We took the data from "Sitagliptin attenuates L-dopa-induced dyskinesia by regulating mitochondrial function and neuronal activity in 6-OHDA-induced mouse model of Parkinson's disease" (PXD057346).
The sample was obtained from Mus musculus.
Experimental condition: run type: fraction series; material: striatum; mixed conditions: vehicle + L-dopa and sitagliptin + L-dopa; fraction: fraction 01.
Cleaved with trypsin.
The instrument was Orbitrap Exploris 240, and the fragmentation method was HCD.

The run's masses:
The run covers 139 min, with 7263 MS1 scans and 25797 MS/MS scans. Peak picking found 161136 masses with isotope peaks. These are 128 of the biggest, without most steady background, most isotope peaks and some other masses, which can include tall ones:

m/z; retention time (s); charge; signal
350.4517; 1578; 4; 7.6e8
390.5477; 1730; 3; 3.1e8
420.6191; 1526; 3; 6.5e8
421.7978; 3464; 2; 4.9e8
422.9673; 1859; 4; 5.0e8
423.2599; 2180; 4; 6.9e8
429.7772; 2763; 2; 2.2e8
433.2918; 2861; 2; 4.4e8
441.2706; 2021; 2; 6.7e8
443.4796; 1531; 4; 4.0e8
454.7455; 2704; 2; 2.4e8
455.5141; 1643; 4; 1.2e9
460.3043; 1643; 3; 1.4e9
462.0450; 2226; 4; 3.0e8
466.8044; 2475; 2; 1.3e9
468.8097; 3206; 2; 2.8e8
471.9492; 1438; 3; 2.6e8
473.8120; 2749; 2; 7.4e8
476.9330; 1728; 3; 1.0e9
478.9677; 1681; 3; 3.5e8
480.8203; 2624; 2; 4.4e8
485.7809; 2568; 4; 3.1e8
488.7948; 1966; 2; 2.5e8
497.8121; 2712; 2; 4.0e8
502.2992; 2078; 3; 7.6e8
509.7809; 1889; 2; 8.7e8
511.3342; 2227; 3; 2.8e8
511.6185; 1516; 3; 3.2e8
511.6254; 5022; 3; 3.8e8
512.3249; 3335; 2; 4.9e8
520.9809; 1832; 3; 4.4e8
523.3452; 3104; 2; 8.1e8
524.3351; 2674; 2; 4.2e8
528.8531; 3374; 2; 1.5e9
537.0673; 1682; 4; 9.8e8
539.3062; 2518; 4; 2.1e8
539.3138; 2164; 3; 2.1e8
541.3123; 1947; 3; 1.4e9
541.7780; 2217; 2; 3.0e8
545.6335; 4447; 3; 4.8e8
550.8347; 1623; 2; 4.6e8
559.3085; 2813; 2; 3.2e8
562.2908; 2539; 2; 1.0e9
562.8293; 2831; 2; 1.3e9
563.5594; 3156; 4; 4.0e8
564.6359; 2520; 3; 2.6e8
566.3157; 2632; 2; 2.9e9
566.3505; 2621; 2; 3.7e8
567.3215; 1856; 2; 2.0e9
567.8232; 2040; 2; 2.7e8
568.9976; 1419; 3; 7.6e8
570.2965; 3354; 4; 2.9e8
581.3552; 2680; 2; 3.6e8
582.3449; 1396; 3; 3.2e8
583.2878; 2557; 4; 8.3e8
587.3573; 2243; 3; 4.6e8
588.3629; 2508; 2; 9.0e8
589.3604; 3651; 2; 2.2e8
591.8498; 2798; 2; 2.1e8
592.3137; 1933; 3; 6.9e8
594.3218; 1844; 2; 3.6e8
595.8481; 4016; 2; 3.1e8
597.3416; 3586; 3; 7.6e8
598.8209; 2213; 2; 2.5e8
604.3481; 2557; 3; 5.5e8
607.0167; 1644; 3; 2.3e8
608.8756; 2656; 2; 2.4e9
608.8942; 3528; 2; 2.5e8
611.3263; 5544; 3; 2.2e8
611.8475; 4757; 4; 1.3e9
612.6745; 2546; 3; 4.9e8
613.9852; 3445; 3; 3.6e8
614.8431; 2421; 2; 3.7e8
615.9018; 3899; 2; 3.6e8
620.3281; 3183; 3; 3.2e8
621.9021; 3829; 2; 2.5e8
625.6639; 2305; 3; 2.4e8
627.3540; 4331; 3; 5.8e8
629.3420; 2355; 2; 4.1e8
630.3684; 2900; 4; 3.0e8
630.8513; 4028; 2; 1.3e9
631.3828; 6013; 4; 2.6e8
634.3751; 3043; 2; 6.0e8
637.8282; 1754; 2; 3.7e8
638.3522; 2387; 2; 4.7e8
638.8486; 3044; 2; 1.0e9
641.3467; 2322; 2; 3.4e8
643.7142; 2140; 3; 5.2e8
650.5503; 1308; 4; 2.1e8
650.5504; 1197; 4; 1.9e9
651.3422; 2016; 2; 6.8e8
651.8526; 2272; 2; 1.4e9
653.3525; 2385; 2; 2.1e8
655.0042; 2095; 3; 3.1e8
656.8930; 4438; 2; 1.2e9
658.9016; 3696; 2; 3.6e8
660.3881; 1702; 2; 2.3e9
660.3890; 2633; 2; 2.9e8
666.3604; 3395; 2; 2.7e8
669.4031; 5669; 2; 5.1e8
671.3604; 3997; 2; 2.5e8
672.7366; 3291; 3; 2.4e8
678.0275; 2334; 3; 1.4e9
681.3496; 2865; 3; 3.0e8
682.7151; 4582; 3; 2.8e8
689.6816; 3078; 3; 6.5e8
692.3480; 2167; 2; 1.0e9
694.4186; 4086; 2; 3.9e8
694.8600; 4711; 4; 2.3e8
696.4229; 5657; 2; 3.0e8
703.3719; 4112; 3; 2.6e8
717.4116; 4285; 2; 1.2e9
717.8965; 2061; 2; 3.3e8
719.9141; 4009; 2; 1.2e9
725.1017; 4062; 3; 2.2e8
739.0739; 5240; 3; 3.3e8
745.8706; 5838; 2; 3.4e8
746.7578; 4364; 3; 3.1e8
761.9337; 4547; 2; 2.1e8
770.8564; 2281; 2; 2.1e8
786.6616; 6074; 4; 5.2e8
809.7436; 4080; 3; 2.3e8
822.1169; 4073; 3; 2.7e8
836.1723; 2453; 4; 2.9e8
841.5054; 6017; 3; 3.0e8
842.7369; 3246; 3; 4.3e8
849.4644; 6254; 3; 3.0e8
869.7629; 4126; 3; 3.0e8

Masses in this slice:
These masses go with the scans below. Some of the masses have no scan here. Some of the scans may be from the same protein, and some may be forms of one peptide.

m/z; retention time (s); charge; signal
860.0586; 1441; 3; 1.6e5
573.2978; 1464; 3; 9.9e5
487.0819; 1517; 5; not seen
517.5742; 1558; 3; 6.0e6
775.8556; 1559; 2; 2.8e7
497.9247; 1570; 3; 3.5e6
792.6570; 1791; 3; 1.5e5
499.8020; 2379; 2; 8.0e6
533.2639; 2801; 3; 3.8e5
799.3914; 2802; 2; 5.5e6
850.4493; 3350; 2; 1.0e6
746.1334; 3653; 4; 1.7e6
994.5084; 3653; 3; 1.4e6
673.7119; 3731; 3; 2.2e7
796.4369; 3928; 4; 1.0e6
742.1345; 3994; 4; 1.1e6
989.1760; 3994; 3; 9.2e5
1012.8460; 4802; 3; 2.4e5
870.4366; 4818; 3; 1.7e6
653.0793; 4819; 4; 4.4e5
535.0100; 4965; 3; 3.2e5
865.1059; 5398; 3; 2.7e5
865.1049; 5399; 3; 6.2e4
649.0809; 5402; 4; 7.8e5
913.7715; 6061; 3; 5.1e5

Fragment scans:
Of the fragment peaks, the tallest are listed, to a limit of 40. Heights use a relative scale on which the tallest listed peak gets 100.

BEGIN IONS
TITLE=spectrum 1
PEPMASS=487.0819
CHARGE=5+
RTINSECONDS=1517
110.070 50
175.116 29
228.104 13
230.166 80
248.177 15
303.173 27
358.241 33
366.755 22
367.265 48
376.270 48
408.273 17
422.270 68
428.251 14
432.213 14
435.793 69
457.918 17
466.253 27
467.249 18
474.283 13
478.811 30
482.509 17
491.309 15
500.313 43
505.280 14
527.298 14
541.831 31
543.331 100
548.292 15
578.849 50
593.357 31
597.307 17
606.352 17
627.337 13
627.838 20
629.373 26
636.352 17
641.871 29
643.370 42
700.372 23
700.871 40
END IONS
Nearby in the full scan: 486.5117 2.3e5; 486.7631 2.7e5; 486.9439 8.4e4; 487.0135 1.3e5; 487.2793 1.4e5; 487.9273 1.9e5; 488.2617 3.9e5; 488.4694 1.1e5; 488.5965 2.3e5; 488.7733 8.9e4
Fragment ions:
y1 376.270
y2^2 367.265
y3^2 435.793
y4^2 500.313
b2^2 358.241
b3^2 422.270
b4^2 478.811
b5^2 543.331
b6^2 578.849
b7^2 643.370
y4-H2O^2 491.309
precursor-CH4SO^5 474.283
immonium H 110.070
cleaved tag 230.166
Top hit: (+229.16)-K(+229.16)QQLEAEM(+15.99)EHK(+229.16)K(+229.16) (confident, 99%)
From: Calmodulin-regulated spectrin-associated protein 2 (Camsap2, Q8C1B1)

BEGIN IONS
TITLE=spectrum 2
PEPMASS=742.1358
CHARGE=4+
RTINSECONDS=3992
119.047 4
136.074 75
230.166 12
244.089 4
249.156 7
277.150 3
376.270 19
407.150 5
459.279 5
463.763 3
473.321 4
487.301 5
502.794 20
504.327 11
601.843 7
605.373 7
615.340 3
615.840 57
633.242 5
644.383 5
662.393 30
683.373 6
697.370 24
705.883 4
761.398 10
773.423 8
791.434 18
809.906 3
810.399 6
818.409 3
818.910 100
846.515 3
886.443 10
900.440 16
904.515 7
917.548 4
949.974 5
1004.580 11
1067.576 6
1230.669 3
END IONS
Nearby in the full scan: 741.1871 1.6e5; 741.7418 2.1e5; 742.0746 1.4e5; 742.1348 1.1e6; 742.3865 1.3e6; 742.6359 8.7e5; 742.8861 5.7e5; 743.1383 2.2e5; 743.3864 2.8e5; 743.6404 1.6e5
Fragment ions:
y1 376.270
y2 504.327
y3 605.373
y4 662.393
y5 791.434
y6 904.515
y7 1067.576
b3 846.515
b4 917.548
b4^2 459.279
b5 1004.580
b5^2 502.794
b7 1230.669
b7^2 615.840
b8^2 697.370
b9^2 761.398
b10^2 818.910
b11^2 900.440
b12^2 949.974
y2-NH3 487.301
y4-H2O 644.383
y5-H2O 773.423
b10-H2O^2 809.906
b10-NH3^2 810.399
int(QD) 244.089
int(YL-CO) 249.156
int(YL) 277.150
int(YQD) 407.150
int(PEYQD) 633.242
immonium Y 136.074
cleaved tag 230.166
Top hit: (+229.16)-K(+229.16)MQASPEYQDYVYLEGTQK(+229.16) (confident, 99%)
From: Rho GTPase-activating protein 35 (Arhgap35, Q91YM2)

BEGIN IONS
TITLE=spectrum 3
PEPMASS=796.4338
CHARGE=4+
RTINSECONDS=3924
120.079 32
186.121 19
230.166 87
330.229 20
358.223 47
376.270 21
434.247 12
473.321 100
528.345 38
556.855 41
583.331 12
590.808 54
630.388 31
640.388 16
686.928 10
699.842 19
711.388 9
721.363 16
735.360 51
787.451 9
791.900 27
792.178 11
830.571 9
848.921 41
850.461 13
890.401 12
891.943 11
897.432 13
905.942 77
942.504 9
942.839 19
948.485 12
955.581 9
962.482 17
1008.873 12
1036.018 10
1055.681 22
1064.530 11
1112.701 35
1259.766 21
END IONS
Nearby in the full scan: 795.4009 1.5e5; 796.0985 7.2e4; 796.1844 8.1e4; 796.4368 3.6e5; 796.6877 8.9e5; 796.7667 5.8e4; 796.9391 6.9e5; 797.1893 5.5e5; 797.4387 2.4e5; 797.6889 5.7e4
Fragment ions:
y1 376.270
y2 473.321
y3 830.571
y5 1055.681
y5^2 528.345
y6 1112.701
y6^2 556.855
y7 1259.766
y7^2 630.388
y8^2 686.928
y21^3 942.504
b1 358.223
b3 583.331
b4 711.388
b5^2 434.247
b8^2 590.808
b10^2 699.842
b11^2 735.360
b12^2 791.900
b13^2 848.921
b14^2 905.942
b15^2 962.482
b16^2 1036.018
b17^2 1064.530
b5-NH3 850.461
b14-NH3^2 897.432
a1 330.229
precursor-NH3^4 792.178
int(GPQK(+229.16)) 640.388
immonium F 120.079
cleaved tag 230.166
y21^3 isotope 942.839
Top hit: (+229.16)-QPQQRPTDMSALNNLFGPQK(+229.16)PK(+229.16) (confident, 99%)
From: SCY1-like protein 2 (Scyl2, Q8CFE4)

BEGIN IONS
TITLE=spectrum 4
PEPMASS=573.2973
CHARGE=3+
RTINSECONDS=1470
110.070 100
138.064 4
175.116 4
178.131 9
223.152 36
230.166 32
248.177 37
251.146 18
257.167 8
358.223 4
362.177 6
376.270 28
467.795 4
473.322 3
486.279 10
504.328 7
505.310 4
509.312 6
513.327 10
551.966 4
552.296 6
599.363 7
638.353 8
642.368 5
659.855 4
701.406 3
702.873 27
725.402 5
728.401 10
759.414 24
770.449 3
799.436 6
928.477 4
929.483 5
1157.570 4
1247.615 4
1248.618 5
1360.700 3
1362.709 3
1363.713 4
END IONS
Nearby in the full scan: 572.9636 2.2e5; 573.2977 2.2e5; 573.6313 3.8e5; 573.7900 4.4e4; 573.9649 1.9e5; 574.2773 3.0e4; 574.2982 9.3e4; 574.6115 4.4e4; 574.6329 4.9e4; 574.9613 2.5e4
Fragment ions:
y1 376.270
y2 513.327
y2^2 257.167
y3 642.368
b1 358.223
b2 486.279
b3 599.363
b4 728.401
b5 799.436
b6 928.477
y4-CH4SO 725.402
immonium H 110.070
cleaved tag 230.166
b6 isotope 929.483
Top hit: (+229.16)-QQLEAEM(+15.99)EHK(+229.16) at M+1 (confident, 99%)
From: Calmodulin-regulated spectrin-associated protein 2 (Camsap2, Q8C1B1)

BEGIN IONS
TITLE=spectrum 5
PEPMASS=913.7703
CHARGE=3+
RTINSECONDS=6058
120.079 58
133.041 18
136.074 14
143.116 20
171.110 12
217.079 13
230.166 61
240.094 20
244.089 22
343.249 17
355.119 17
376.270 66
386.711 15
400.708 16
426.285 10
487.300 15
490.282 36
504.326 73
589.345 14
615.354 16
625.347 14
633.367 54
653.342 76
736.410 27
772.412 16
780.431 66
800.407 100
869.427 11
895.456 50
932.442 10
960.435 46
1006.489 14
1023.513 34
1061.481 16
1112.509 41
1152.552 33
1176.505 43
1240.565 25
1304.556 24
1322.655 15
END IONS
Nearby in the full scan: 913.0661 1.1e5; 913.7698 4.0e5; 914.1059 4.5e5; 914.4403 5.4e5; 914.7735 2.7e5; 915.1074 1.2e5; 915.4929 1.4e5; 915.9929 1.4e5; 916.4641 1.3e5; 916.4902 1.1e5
Fragment ions:
y1 376.270
y2 504.326
y3 633.367
y4 780.431
y5 895.456
y6 1023.513
y7 1152.552
y9 1322.655
b1 343.249
b2 490.282
b3 653.342
b4 800.407
b5 960.435
b6 1061.481
b7 1176.505
b8 1304.556
y2-NH3 487.300
y3-H2O 615.354
y6-NH3 1006.489
b2-CH4SO 426.285
b3-CH4SO 589.345
b4-CH4SO 736.410
b7-CH4SO 1112.509
b8-CH4SO 1240.565
a3 625.347
a4 772.412
a5 932.442
int(LG-CO) 143.116
int(LG) 171.110
int(TD) 217.079
int(DQ) 244.089
immonium F 120.079
immonium C(cam) 133.041
immonium Y 136.074
cleaved tag 230.166
Top hit: (+229.16)-LM(+15.99)YFC(+57.02)TDQLGLEQDFEQK(+229.16) (confident, 99%)
From: Rho GTPase-activating protein 35 (Arhgap35, Q91YM2)

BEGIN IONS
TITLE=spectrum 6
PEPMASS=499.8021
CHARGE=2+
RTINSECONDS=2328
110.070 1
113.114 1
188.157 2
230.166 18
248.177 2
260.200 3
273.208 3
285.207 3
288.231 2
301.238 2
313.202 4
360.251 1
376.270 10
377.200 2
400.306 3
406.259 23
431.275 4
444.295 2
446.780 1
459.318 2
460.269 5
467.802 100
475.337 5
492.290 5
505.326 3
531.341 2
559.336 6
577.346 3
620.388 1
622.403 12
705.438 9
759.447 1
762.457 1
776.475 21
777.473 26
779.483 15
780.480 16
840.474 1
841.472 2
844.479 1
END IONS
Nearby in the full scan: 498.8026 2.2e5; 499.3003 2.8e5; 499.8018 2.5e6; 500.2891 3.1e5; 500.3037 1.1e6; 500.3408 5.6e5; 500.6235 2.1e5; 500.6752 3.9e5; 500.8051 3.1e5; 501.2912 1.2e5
Fragment ions: -
Top hit: unknown

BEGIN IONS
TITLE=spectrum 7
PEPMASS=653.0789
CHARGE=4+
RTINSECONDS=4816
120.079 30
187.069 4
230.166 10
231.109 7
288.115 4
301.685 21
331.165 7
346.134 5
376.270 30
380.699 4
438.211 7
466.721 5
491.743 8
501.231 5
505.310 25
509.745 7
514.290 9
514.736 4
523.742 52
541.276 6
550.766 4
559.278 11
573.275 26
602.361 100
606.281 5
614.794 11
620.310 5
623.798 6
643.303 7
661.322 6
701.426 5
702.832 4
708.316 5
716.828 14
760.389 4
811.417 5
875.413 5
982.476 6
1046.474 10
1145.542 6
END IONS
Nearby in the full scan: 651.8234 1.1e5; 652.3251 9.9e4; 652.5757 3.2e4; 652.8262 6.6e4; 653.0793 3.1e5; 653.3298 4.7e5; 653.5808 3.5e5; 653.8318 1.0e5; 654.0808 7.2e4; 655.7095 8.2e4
Fragment ions:
y1 376.270
y2 505.310
y3 602.361
y3^2 301.685
y4 701.426
b2 514.290
b3 661.322
b3^2 331.165
b4 760.389
b4^2 380.699
b5 875.413
b5^2 438.211
b6^2 466.721
b7 1046.474
b7^2 523.742
b8 1145.542
b8^2 573.275
b9^2 623.798
b11^2 716.828
b5-CH4SO 811.417
b7-CH4SO 982.476
b7-H2O^2 514.736
b9-H2O^2 614.794
b10-H2O^2 643.303
b11-NH3^2 708.316
int(GE) 187.069
int(TGE) 288.115
immonium F 120.079
cleaved tag 230.166
Top hit: (+229.16)-FHM(+15.99)VDGNVTGEFTDLVPEK(+229.16) (confident, 99%)
From: Activator of 90 kDa heat shock protein ATPase homolog 1 (Ahsa1, Q8BK64)

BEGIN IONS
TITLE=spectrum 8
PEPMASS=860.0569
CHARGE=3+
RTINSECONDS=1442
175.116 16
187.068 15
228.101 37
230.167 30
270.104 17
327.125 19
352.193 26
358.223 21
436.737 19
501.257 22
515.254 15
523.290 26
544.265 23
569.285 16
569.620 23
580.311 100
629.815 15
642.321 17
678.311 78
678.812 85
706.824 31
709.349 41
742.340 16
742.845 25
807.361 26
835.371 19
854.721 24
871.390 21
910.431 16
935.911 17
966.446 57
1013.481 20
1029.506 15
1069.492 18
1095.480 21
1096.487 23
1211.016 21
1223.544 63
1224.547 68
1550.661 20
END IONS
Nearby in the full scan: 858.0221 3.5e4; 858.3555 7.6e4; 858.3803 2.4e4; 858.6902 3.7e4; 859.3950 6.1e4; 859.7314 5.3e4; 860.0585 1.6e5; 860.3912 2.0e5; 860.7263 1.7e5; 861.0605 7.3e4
Fragment ions:
y1 175.116
y5 523.290
y6 580.311
y7 709.349
y10 966.446
y11 1095.480
y13 1223.544
b1 358.223
b6 1029.506
b6^2 515.254
b10^2 678.311
b11^2 706.824
b12^2 742.340
b14^2 835.371
y3-NH3 352.193
b7-NH3 1069.492
int(EG) 187.068
int(PGD) 270.104
int(GPGD) 327.125
cleaved tag 230.167
b10^2 isotope 678.812
b12^2 isotope 742.845
y11 isotope 1096.487
y13 isotope 1224.547
Top hit: (+229.16)-QQREEEGPGDGAEGAEEGPGPPR (confident, 99%)
From: Rho guanine nucleotide exchange factor 19 (Arhgef19, Q8BWA8)

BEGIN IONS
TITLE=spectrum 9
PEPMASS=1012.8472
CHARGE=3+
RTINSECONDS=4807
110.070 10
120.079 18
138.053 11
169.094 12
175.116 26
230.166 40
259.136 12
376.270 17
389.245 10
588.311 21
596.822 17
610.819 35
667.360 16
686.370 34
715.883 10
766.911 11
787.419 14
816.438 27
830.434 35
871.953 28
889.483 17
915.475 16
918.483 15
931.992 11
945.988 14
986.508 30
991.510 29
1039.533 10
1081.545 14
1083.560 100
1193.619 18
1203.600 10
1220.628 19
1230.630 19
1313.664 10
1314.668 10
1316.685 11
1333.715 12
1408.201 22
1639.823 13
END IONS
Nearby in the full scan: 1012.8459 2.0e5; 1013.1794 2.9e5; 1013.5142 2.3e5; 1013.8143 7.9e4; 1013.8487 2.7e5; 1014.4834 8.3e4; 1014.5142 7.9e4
Fragment ions:
y1 175.116
y3 389.245
y6 686.370
y7 787.419
y9 915.475
y10 986.508
y11 1083.560
y12 1230.630
b4 588.311
b9 1220.628
b9^2 610.819
b10 1333.715
b10^2 667.360
b11^2 715.883
b13^2 830.434
y2-NH3 259.136
y13-CH4SO 1313.664
y16-CH4SO 1639.823
b9-NH3 1203.600
b10-NH3 1316.685
precursor-CH4SO^3 991.510
int(PA) 169.094
immonium F 120.079
cleaved tag 230.166
y13-CH4SO isotope 1314.668
Top hit: (+229.16)-AGTEIRFSELPTQM(+15.99)FPAGATPAEITR (confident, 99%)
From: Protein AAR2 homolog (Aar2, Q9D2V5)

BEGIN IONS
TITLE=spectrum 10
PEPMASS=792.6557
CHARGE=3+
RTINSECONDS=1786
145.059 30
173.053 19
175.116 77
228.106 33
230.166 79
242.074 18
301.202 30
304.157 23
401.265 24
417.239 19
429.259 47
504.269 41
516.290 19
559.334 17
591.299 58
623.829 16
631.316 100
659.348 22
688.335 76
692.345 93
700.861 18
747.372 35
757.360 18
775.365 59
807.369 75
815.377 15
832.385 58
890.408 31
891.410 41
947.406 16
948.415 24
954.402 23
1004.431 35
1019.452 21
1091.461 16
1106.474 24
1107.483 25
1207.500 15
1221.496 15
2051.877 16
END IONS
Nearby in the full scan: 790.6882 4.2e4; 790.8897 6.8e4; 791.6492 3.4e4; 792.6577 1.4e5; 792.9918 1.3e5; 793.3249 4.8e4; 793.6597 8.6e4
Fragment ions:
y1 175.116
y2 304.157
y3 417.239
y4 504.269
y5 591.299
y6 692.345
y7 807.369
y8 954.402
b1 301.202
b2 429.259
b3 516.290
b4 631.316
b5 688.335
b6 775.365
b7 832.385
b8 947.406
b9 1004.431
b10 1091.461
y8-CH4SO 890.408
y9-CH4SO 1019.452
y10-CH4SO 1106.474
y11-CH4SO 1221.496
b6-H2O 757.360
a2 401.265
a6 747.372
int(GS) 145.059
int(N(+0.98)G) 173.053
cleaved tag 230.166
y10-CH4SO isotope 1107.483
Top hit: (+229.16)-AQSN(+0.98)GSGN(+0.98)GSDSEM(+15.99)DTSSLER (confident, 99%)
From: Rho GTPase-activating protein 35 (Arhgap35, Q91YM2)

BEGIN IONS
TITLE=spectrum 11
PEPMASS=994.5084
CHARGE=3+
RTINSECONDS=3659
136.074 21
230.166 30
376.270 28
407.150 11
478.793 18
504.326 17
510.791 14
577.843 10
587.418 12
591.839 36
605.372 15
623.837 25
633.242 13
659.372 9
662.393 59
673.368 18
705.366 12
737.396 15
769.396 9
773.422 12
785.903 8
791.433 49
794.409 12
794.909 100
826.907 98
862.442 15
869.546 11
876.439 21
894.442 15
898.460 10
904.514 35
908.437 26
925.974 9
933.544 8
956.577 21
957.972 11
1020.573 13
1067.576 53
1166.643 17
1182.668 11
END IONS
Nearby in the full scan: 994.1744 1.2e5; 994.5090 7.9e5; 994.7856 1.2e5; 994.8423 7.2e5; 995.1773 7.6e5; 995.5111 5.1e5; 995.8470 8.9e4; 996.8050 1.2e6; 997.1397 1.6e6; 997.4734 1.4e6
Relative to scan 2, this peptide measures about 15.99 Da heavier. Shared peaks include that scan's y1, y2, y3, y4, y5, y6 and y7. Moved by the same mass, divided by the ion's charge: scan 2's b4 to 933.544, b5 to 1020.573, b5^2 to 510.791, b7^2 to 623.837, b8^2 to 705.366.
Fragment ions:
y1 376.270
y2 504.326
y3 605.372
y4 662.393
y5 791.433
y6 904.514
y7 1067.576
y8 1166.643
b1 587.418
b4 933.544
b5 1020.573
b5^2 510.791
b7^2 623.837
b8^2 705.366
b9^2 769.396
b10^2 826.907
b11^2 908.437
b12^2 957.972
y5-H2O 773.422
b4-CH4SO 869.546
b5-CH4SO 956.577
b7-CH4SO 1182.668
int(YQD) 407.150
int(PEYQD) 633.242
immonium Y 136.074
cleaved tag 230.166
Top hit: (+229.16)-K(+229.16)M(+15.99)QASPEYQDYVYLEGTQK(+229.16) (confident, 99%)
From: Rho GTPase-activating protein 35 (Arhgap35, Q91YM2)

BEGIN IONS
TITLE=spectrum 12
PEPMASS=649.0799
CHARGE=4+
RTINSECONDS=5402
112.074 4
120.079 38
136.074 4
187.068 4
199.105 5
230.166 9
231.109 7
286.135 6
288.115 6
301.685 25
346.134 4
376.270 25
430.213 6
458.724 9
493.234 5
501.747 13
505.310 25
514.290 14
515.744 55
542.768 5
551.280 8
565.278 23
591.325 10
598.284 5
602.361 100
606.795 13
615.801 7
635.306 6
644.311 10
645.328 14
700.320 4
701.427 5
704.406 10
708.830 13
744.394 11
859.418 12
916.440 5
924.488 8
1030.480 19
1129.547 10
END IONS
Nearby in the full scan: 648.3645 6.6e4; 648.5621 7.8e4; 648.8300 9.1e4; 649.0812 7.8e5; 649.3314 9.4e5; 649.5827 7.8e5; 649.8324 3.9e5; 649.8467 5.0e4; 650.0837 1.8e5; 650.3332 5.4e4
Compared with scan 7, this peptide measures about 16.00 Da lighter. Recurring here: that scan's b2, y1, y2, y3, y3^2 and y4. Shifted by that mass, divided by the ion's charge: scan 7's b3 to 645.328, b4 to 744.394, b5 to 859.418, b5^2 to 430.213, b6^2 to 458.724.
Fragment ions:
y1 376.270
y2 505.310
y3 602.361
y3^2 301.685
y4 701.427
b2 514.290
b3 645.328
b4 744.394
b5 859.418
b5^2 430.213
b6 916.440
b6^2 458.724
b7 1030.480
b7^2 515.744
b8 1129.547
b8^2 565.278
b9^2 615.801
b10^2 644.311
b11^2 708.830
b9-H2O^2 606.795
b10-H2O^2 635.306
b11-NH3^2 700.320
int(GE) 187.068
int(TGE) 288.115
immonium F 120.079
cleaved tag 230.166
Top hit: (+229.16)-FHMVDGNVTGEFTDLVPEK(+229.16) (confident, 99%)
From: Activator of 90 kDa heat shock protein ATPase homolog 1 (Ahsa1, Q8BK64)

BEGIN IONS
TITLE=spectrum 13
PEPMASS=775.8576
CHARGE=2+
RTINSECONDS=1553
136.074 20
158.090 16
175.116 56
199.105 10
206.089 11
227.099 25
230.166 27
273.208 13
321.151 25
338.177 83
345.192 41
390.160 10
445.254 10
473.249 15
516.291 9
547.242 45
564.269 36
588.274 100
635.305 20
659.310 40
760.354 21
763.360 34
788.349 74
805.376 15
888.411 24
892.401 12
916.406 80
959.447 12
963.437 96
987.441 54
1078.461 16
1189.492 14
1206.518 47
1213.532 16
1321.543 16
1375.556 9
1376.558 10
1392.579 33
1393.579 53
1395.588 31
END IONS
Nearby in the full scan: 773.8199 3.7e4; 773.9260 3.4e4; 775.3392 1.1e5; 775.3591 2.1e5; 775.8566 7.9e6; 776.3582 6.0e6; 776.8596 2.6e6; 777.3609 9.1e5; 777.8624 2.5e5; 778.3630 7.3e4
Fragment ions:
y1 175.116
y2 338.177
y4 564.269
y5 635.305
y6 763.360
y7 892.401
y8 963.437
y9 1078.461
y10 1206.518
b1 345.192
b2 473.249
b3 588.274
b4 659.310
b5 788.349
b6 916.406
b7 987.441
b9 1213.532
y1-NH3 158.090
y2-NH3 321.151
y4-NH3 547.242
y10-NH3 1189.492
a2 445.254
a5 760.354
a6 888.411
a7 959.447
int(PE-CO) 199.105
int(PE) 227.099
int(PEY) 390.160
immonium Y 136.074
cleaved tag 230.166
Top hit: (+229.16)-DQDAEQAPEYR (confident, 99%)
From: Myelin-oligodendrocyte glycoprotein (Mog, Q61885)

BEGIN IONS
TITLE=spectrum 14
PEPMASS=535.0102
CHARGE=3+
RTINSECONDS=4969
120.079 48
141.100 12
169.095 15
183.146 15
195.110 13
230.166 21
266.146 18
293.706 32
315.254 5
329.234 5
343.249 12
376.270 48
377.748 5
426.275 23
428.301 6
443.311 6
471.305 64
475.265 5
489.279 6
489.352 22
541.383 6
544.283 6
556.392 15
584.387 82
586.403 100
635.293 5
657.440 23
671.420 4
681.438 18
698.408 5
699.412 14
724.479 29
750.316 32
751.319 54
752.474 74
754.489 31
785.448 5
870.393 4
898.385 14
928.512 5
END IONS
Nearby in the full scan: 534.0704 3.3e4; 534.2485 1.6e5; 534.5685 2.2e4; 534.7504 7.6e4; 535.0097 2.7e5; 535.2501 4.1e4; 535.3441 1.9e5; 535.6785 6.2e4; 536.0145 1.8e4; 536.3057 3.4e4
Fragment ions:
y1 376.270
y2 489.352
y3 586.403
y3^2 293.706
y4 657.440
y5 754.489
y5^2 377.748
y6^2 426.275
b1 343.249
b2 471.305
b3 584.387
b4 681.438
b5 752.474
a1 315.254
a2 443.311
a3 556.392
a5 724.479
int(PA-CO) 141.100
int(PA) 169.095
int(PP) 195.110
int(PAP) 266.146
cleaved tag 230.166
Top hit: (+229.16)-LQLPAPPAPIK(+229.16) (confident, 99%)
From: Zinc finger and BTB domain-containing protein 45 (Zbtb45, Q52KG4)

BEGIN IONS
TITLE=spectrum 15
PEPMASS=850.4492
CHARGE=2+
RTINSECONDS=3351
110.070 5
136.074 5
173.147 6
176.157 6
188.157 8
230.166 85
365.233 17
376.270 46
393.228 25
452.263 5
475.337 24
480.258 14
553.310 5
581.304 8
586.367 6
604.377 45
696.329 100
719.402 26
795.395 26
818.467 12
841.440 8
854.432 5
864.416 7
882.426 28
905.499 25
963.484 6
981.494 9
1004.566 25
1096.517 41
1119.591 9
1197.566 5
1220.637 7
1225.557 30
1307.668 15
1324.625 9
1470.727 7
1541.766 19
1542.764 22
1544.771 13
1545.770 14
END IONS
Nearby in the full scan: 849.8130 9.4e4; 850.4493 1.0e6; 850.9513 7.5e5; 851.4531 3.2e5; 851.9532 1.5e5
Fragment ions:
y1 376.270
y2 475.337
y3 604.377
y4 719.402
y5 818.467
y6 905.499
y7 1004.566
y8 1119.591
y9 1220.637
y10 1307.668
b1 393.228
b2 480.258
b3 581.304
b4 696.329
b5 795.395
b6 882.426
b7 981.494
b8 1096.517
b9 1225.557
b10 1324.625
y3-H2O 586.367
b6-H2O 864.416
b7-H2O 963.484
a1 365.233
a2 452.263
a3 553.310
a6 854.432
a9 1197.566
precursor-H2O^2 841.440
immonium Y 136.074
cleaved tag 230.166
Top hit: (+229.16)-YSTDVSVDEVK(+229.16) (confident, 99%)
From: Glutamate dehydrogenase 1, mitochondrial (Glud1, P26443)

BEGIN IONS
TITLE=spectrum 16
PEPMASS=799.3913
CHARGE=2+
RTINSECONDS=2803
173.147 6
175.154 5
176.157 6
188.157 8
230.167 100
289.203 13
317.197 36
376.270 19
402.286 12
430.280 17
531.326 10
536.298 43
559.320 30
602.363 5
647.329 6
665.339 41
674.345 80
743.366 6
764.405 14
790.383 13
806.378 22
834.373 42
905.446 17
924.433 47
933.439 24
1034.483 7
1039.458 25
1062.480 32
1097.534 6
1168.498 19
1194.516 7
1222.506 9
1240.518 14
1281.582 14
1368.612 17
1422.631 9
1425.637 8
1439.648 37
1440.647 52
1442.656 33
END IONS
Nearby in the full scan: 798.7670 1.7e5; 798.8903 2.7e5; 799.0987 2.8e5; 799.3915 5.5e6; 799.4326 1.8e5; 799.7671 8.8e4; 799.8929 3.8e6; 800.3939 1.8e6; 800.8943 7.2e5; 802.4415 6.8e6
Fragment ions:
y1 376.270
y2 536.298
y3 665.339
y4 764.405
y5 924.433
y6 1039.458
y7 1168.498
y8 1281.582
b1 317.197
b2 430.280
b3 559.320
b4 674.345
b5 834.373
b6 933.439
b7 1062.480
b8 1222.506
y3-H2O 647.329
a1 289.203
a2 402.286
a3 531.326
a5 806.378
a6 905.446
a7 1034.483
a8 1194.516
precursor-H2O^2 790.383
cleaved tag 230.167
Top hit: (+229.16)-SLEDC(+57.02)VEC(+57.02)K(+229.16) (confident, 99%)
From: Rho GTPase-activating protein 35 (Arhgap35, Q91YM2)

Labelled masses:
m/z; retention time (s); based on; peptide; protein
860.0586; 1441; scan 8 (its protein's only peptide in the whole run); (+229.16)-QQREEEGPGDGAEGAEEGPGPPR; Arhgef19 (rests on one peptide)
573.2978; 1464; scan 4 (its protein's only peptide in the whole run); (+229.16)-QQLEAEM(+15.99)EHK(+229.16) at M+1; Camsap2 (rests on one peptide)
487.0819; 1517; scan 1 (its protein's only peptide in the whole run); (+229.16)-K(+229.16)QQLEAEM(+15.99)EHK(+229.16)K(+229.16); Camsap2 (rests on one peptide)
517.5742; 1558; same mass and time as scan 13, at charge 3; (+229.16)-DQDAEQAPEYR; Mog
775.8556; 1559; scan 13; (+229.16)-DQDAEQAPEYR; Mog
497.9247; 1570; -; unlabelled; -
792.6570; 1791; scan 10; (+229.16)-AQSN(+0.98)GSGN(+0.98)GSDSEM(+15.99)DTSSLER; Arhgap35
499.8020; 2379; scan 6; unlabelled; -
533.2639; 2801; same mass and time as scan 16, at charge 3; (+229.16)-SLEDC(+57.02)VEC(+57.02)K(+229.16); Arhgap35
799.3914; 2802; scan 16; (+229.16)-SLEDC(+57.02)VEC(+57.02)K(+229.16); Arhgap35
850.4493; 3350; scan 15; (+229.16)-YSTDVSVDEVK(+229.16); Glud1
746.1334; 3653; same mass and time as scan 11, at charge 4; (+229.16)-K(+229.16)M(+15.99)QASPEYQDYVYLEGTQK(+229.16); Arhgap35
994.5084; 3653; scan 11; (+229.16)-K(+229.16)M(+15.99)QASPEYQDYVYLEGTQK(+229.16); Arhgap35
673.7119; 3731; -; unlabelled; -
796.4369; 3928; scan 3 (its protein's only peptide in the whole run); (+229.16)-QPQQRPTDMSALNNLFGPQK(+229.16)PK(+229.16); Scyl2 (rests on one peptide)
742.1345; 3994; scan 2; (+229.16)-K(+229.16)MQASPEYQDYVYLEGTQK(+229.16); Arhgap35
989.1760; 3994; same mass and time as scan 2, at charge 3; (+229.16)-K(+229.16)MQASPEYQDYVYLEGTQK(+229.16); Arhgap35
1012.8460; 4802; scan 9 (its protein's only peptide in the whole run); (+229.16)-AGTEIRFSELPTQM(+15.99)FPAGATPAEITR; Aar2 (rests on one peptide)
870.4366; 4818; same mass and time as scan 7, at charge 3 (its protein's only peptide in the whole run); (+229.16)-FHM(+15.99)VDGNVTGEFTDLVPEK(+229.16); Ahsa1 (rests on one peptide)
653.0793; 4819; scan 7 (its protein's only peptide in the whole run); (+229.16)-FHM(+15.99)VDGNVTGEFTDLVPEK(+229.16); Ahsa1 (rests on one peptide)
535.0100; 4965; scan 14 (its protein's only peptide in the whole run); (+229.16)-LQLPAPPAPIK(+229.16); Zbtb45 (rests on one peptide)
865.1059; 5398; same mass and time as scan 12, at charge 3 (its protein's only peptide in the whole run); (+229.16)-FHMVDGNVTGEFTDLVPEK(+229.16); Ahsa1 (rests on one peptide)
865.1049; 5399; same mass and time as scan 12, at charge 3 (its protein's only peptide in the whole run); (+229.16)-FHMVDGNVTGEFTDLVPEK(+229.16); Ahsa1 (rests on one peptide)
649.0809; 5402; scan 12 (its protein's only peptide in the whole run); (+229.16)-FHMVDGNVTGEFTDLVPEK(+229.16); Ahsa1 (rests on one peptide)
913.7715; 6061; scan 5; (+229.16)-LM(+15.99)YFC(+57.02)TDQLGLEQDFEQK(+229.16); Arhgap35

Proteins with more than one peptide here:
- Scans 1 and 4: 2 peptides of Calmodulin-regulated spectrin-associated protein 2 (Camsap2, Q8C1B1). These scans cover residues 1169-1180 of its 1461 residues.
- Scans 2, 5, 10, 11 and 16: 4 peptides of Rho GTPase-activating protein 35 (Arhgap35, Q91YM2). These scans cover residues 82-90, 131-148, 298-316 and 1125-1145 of its 1499 residues.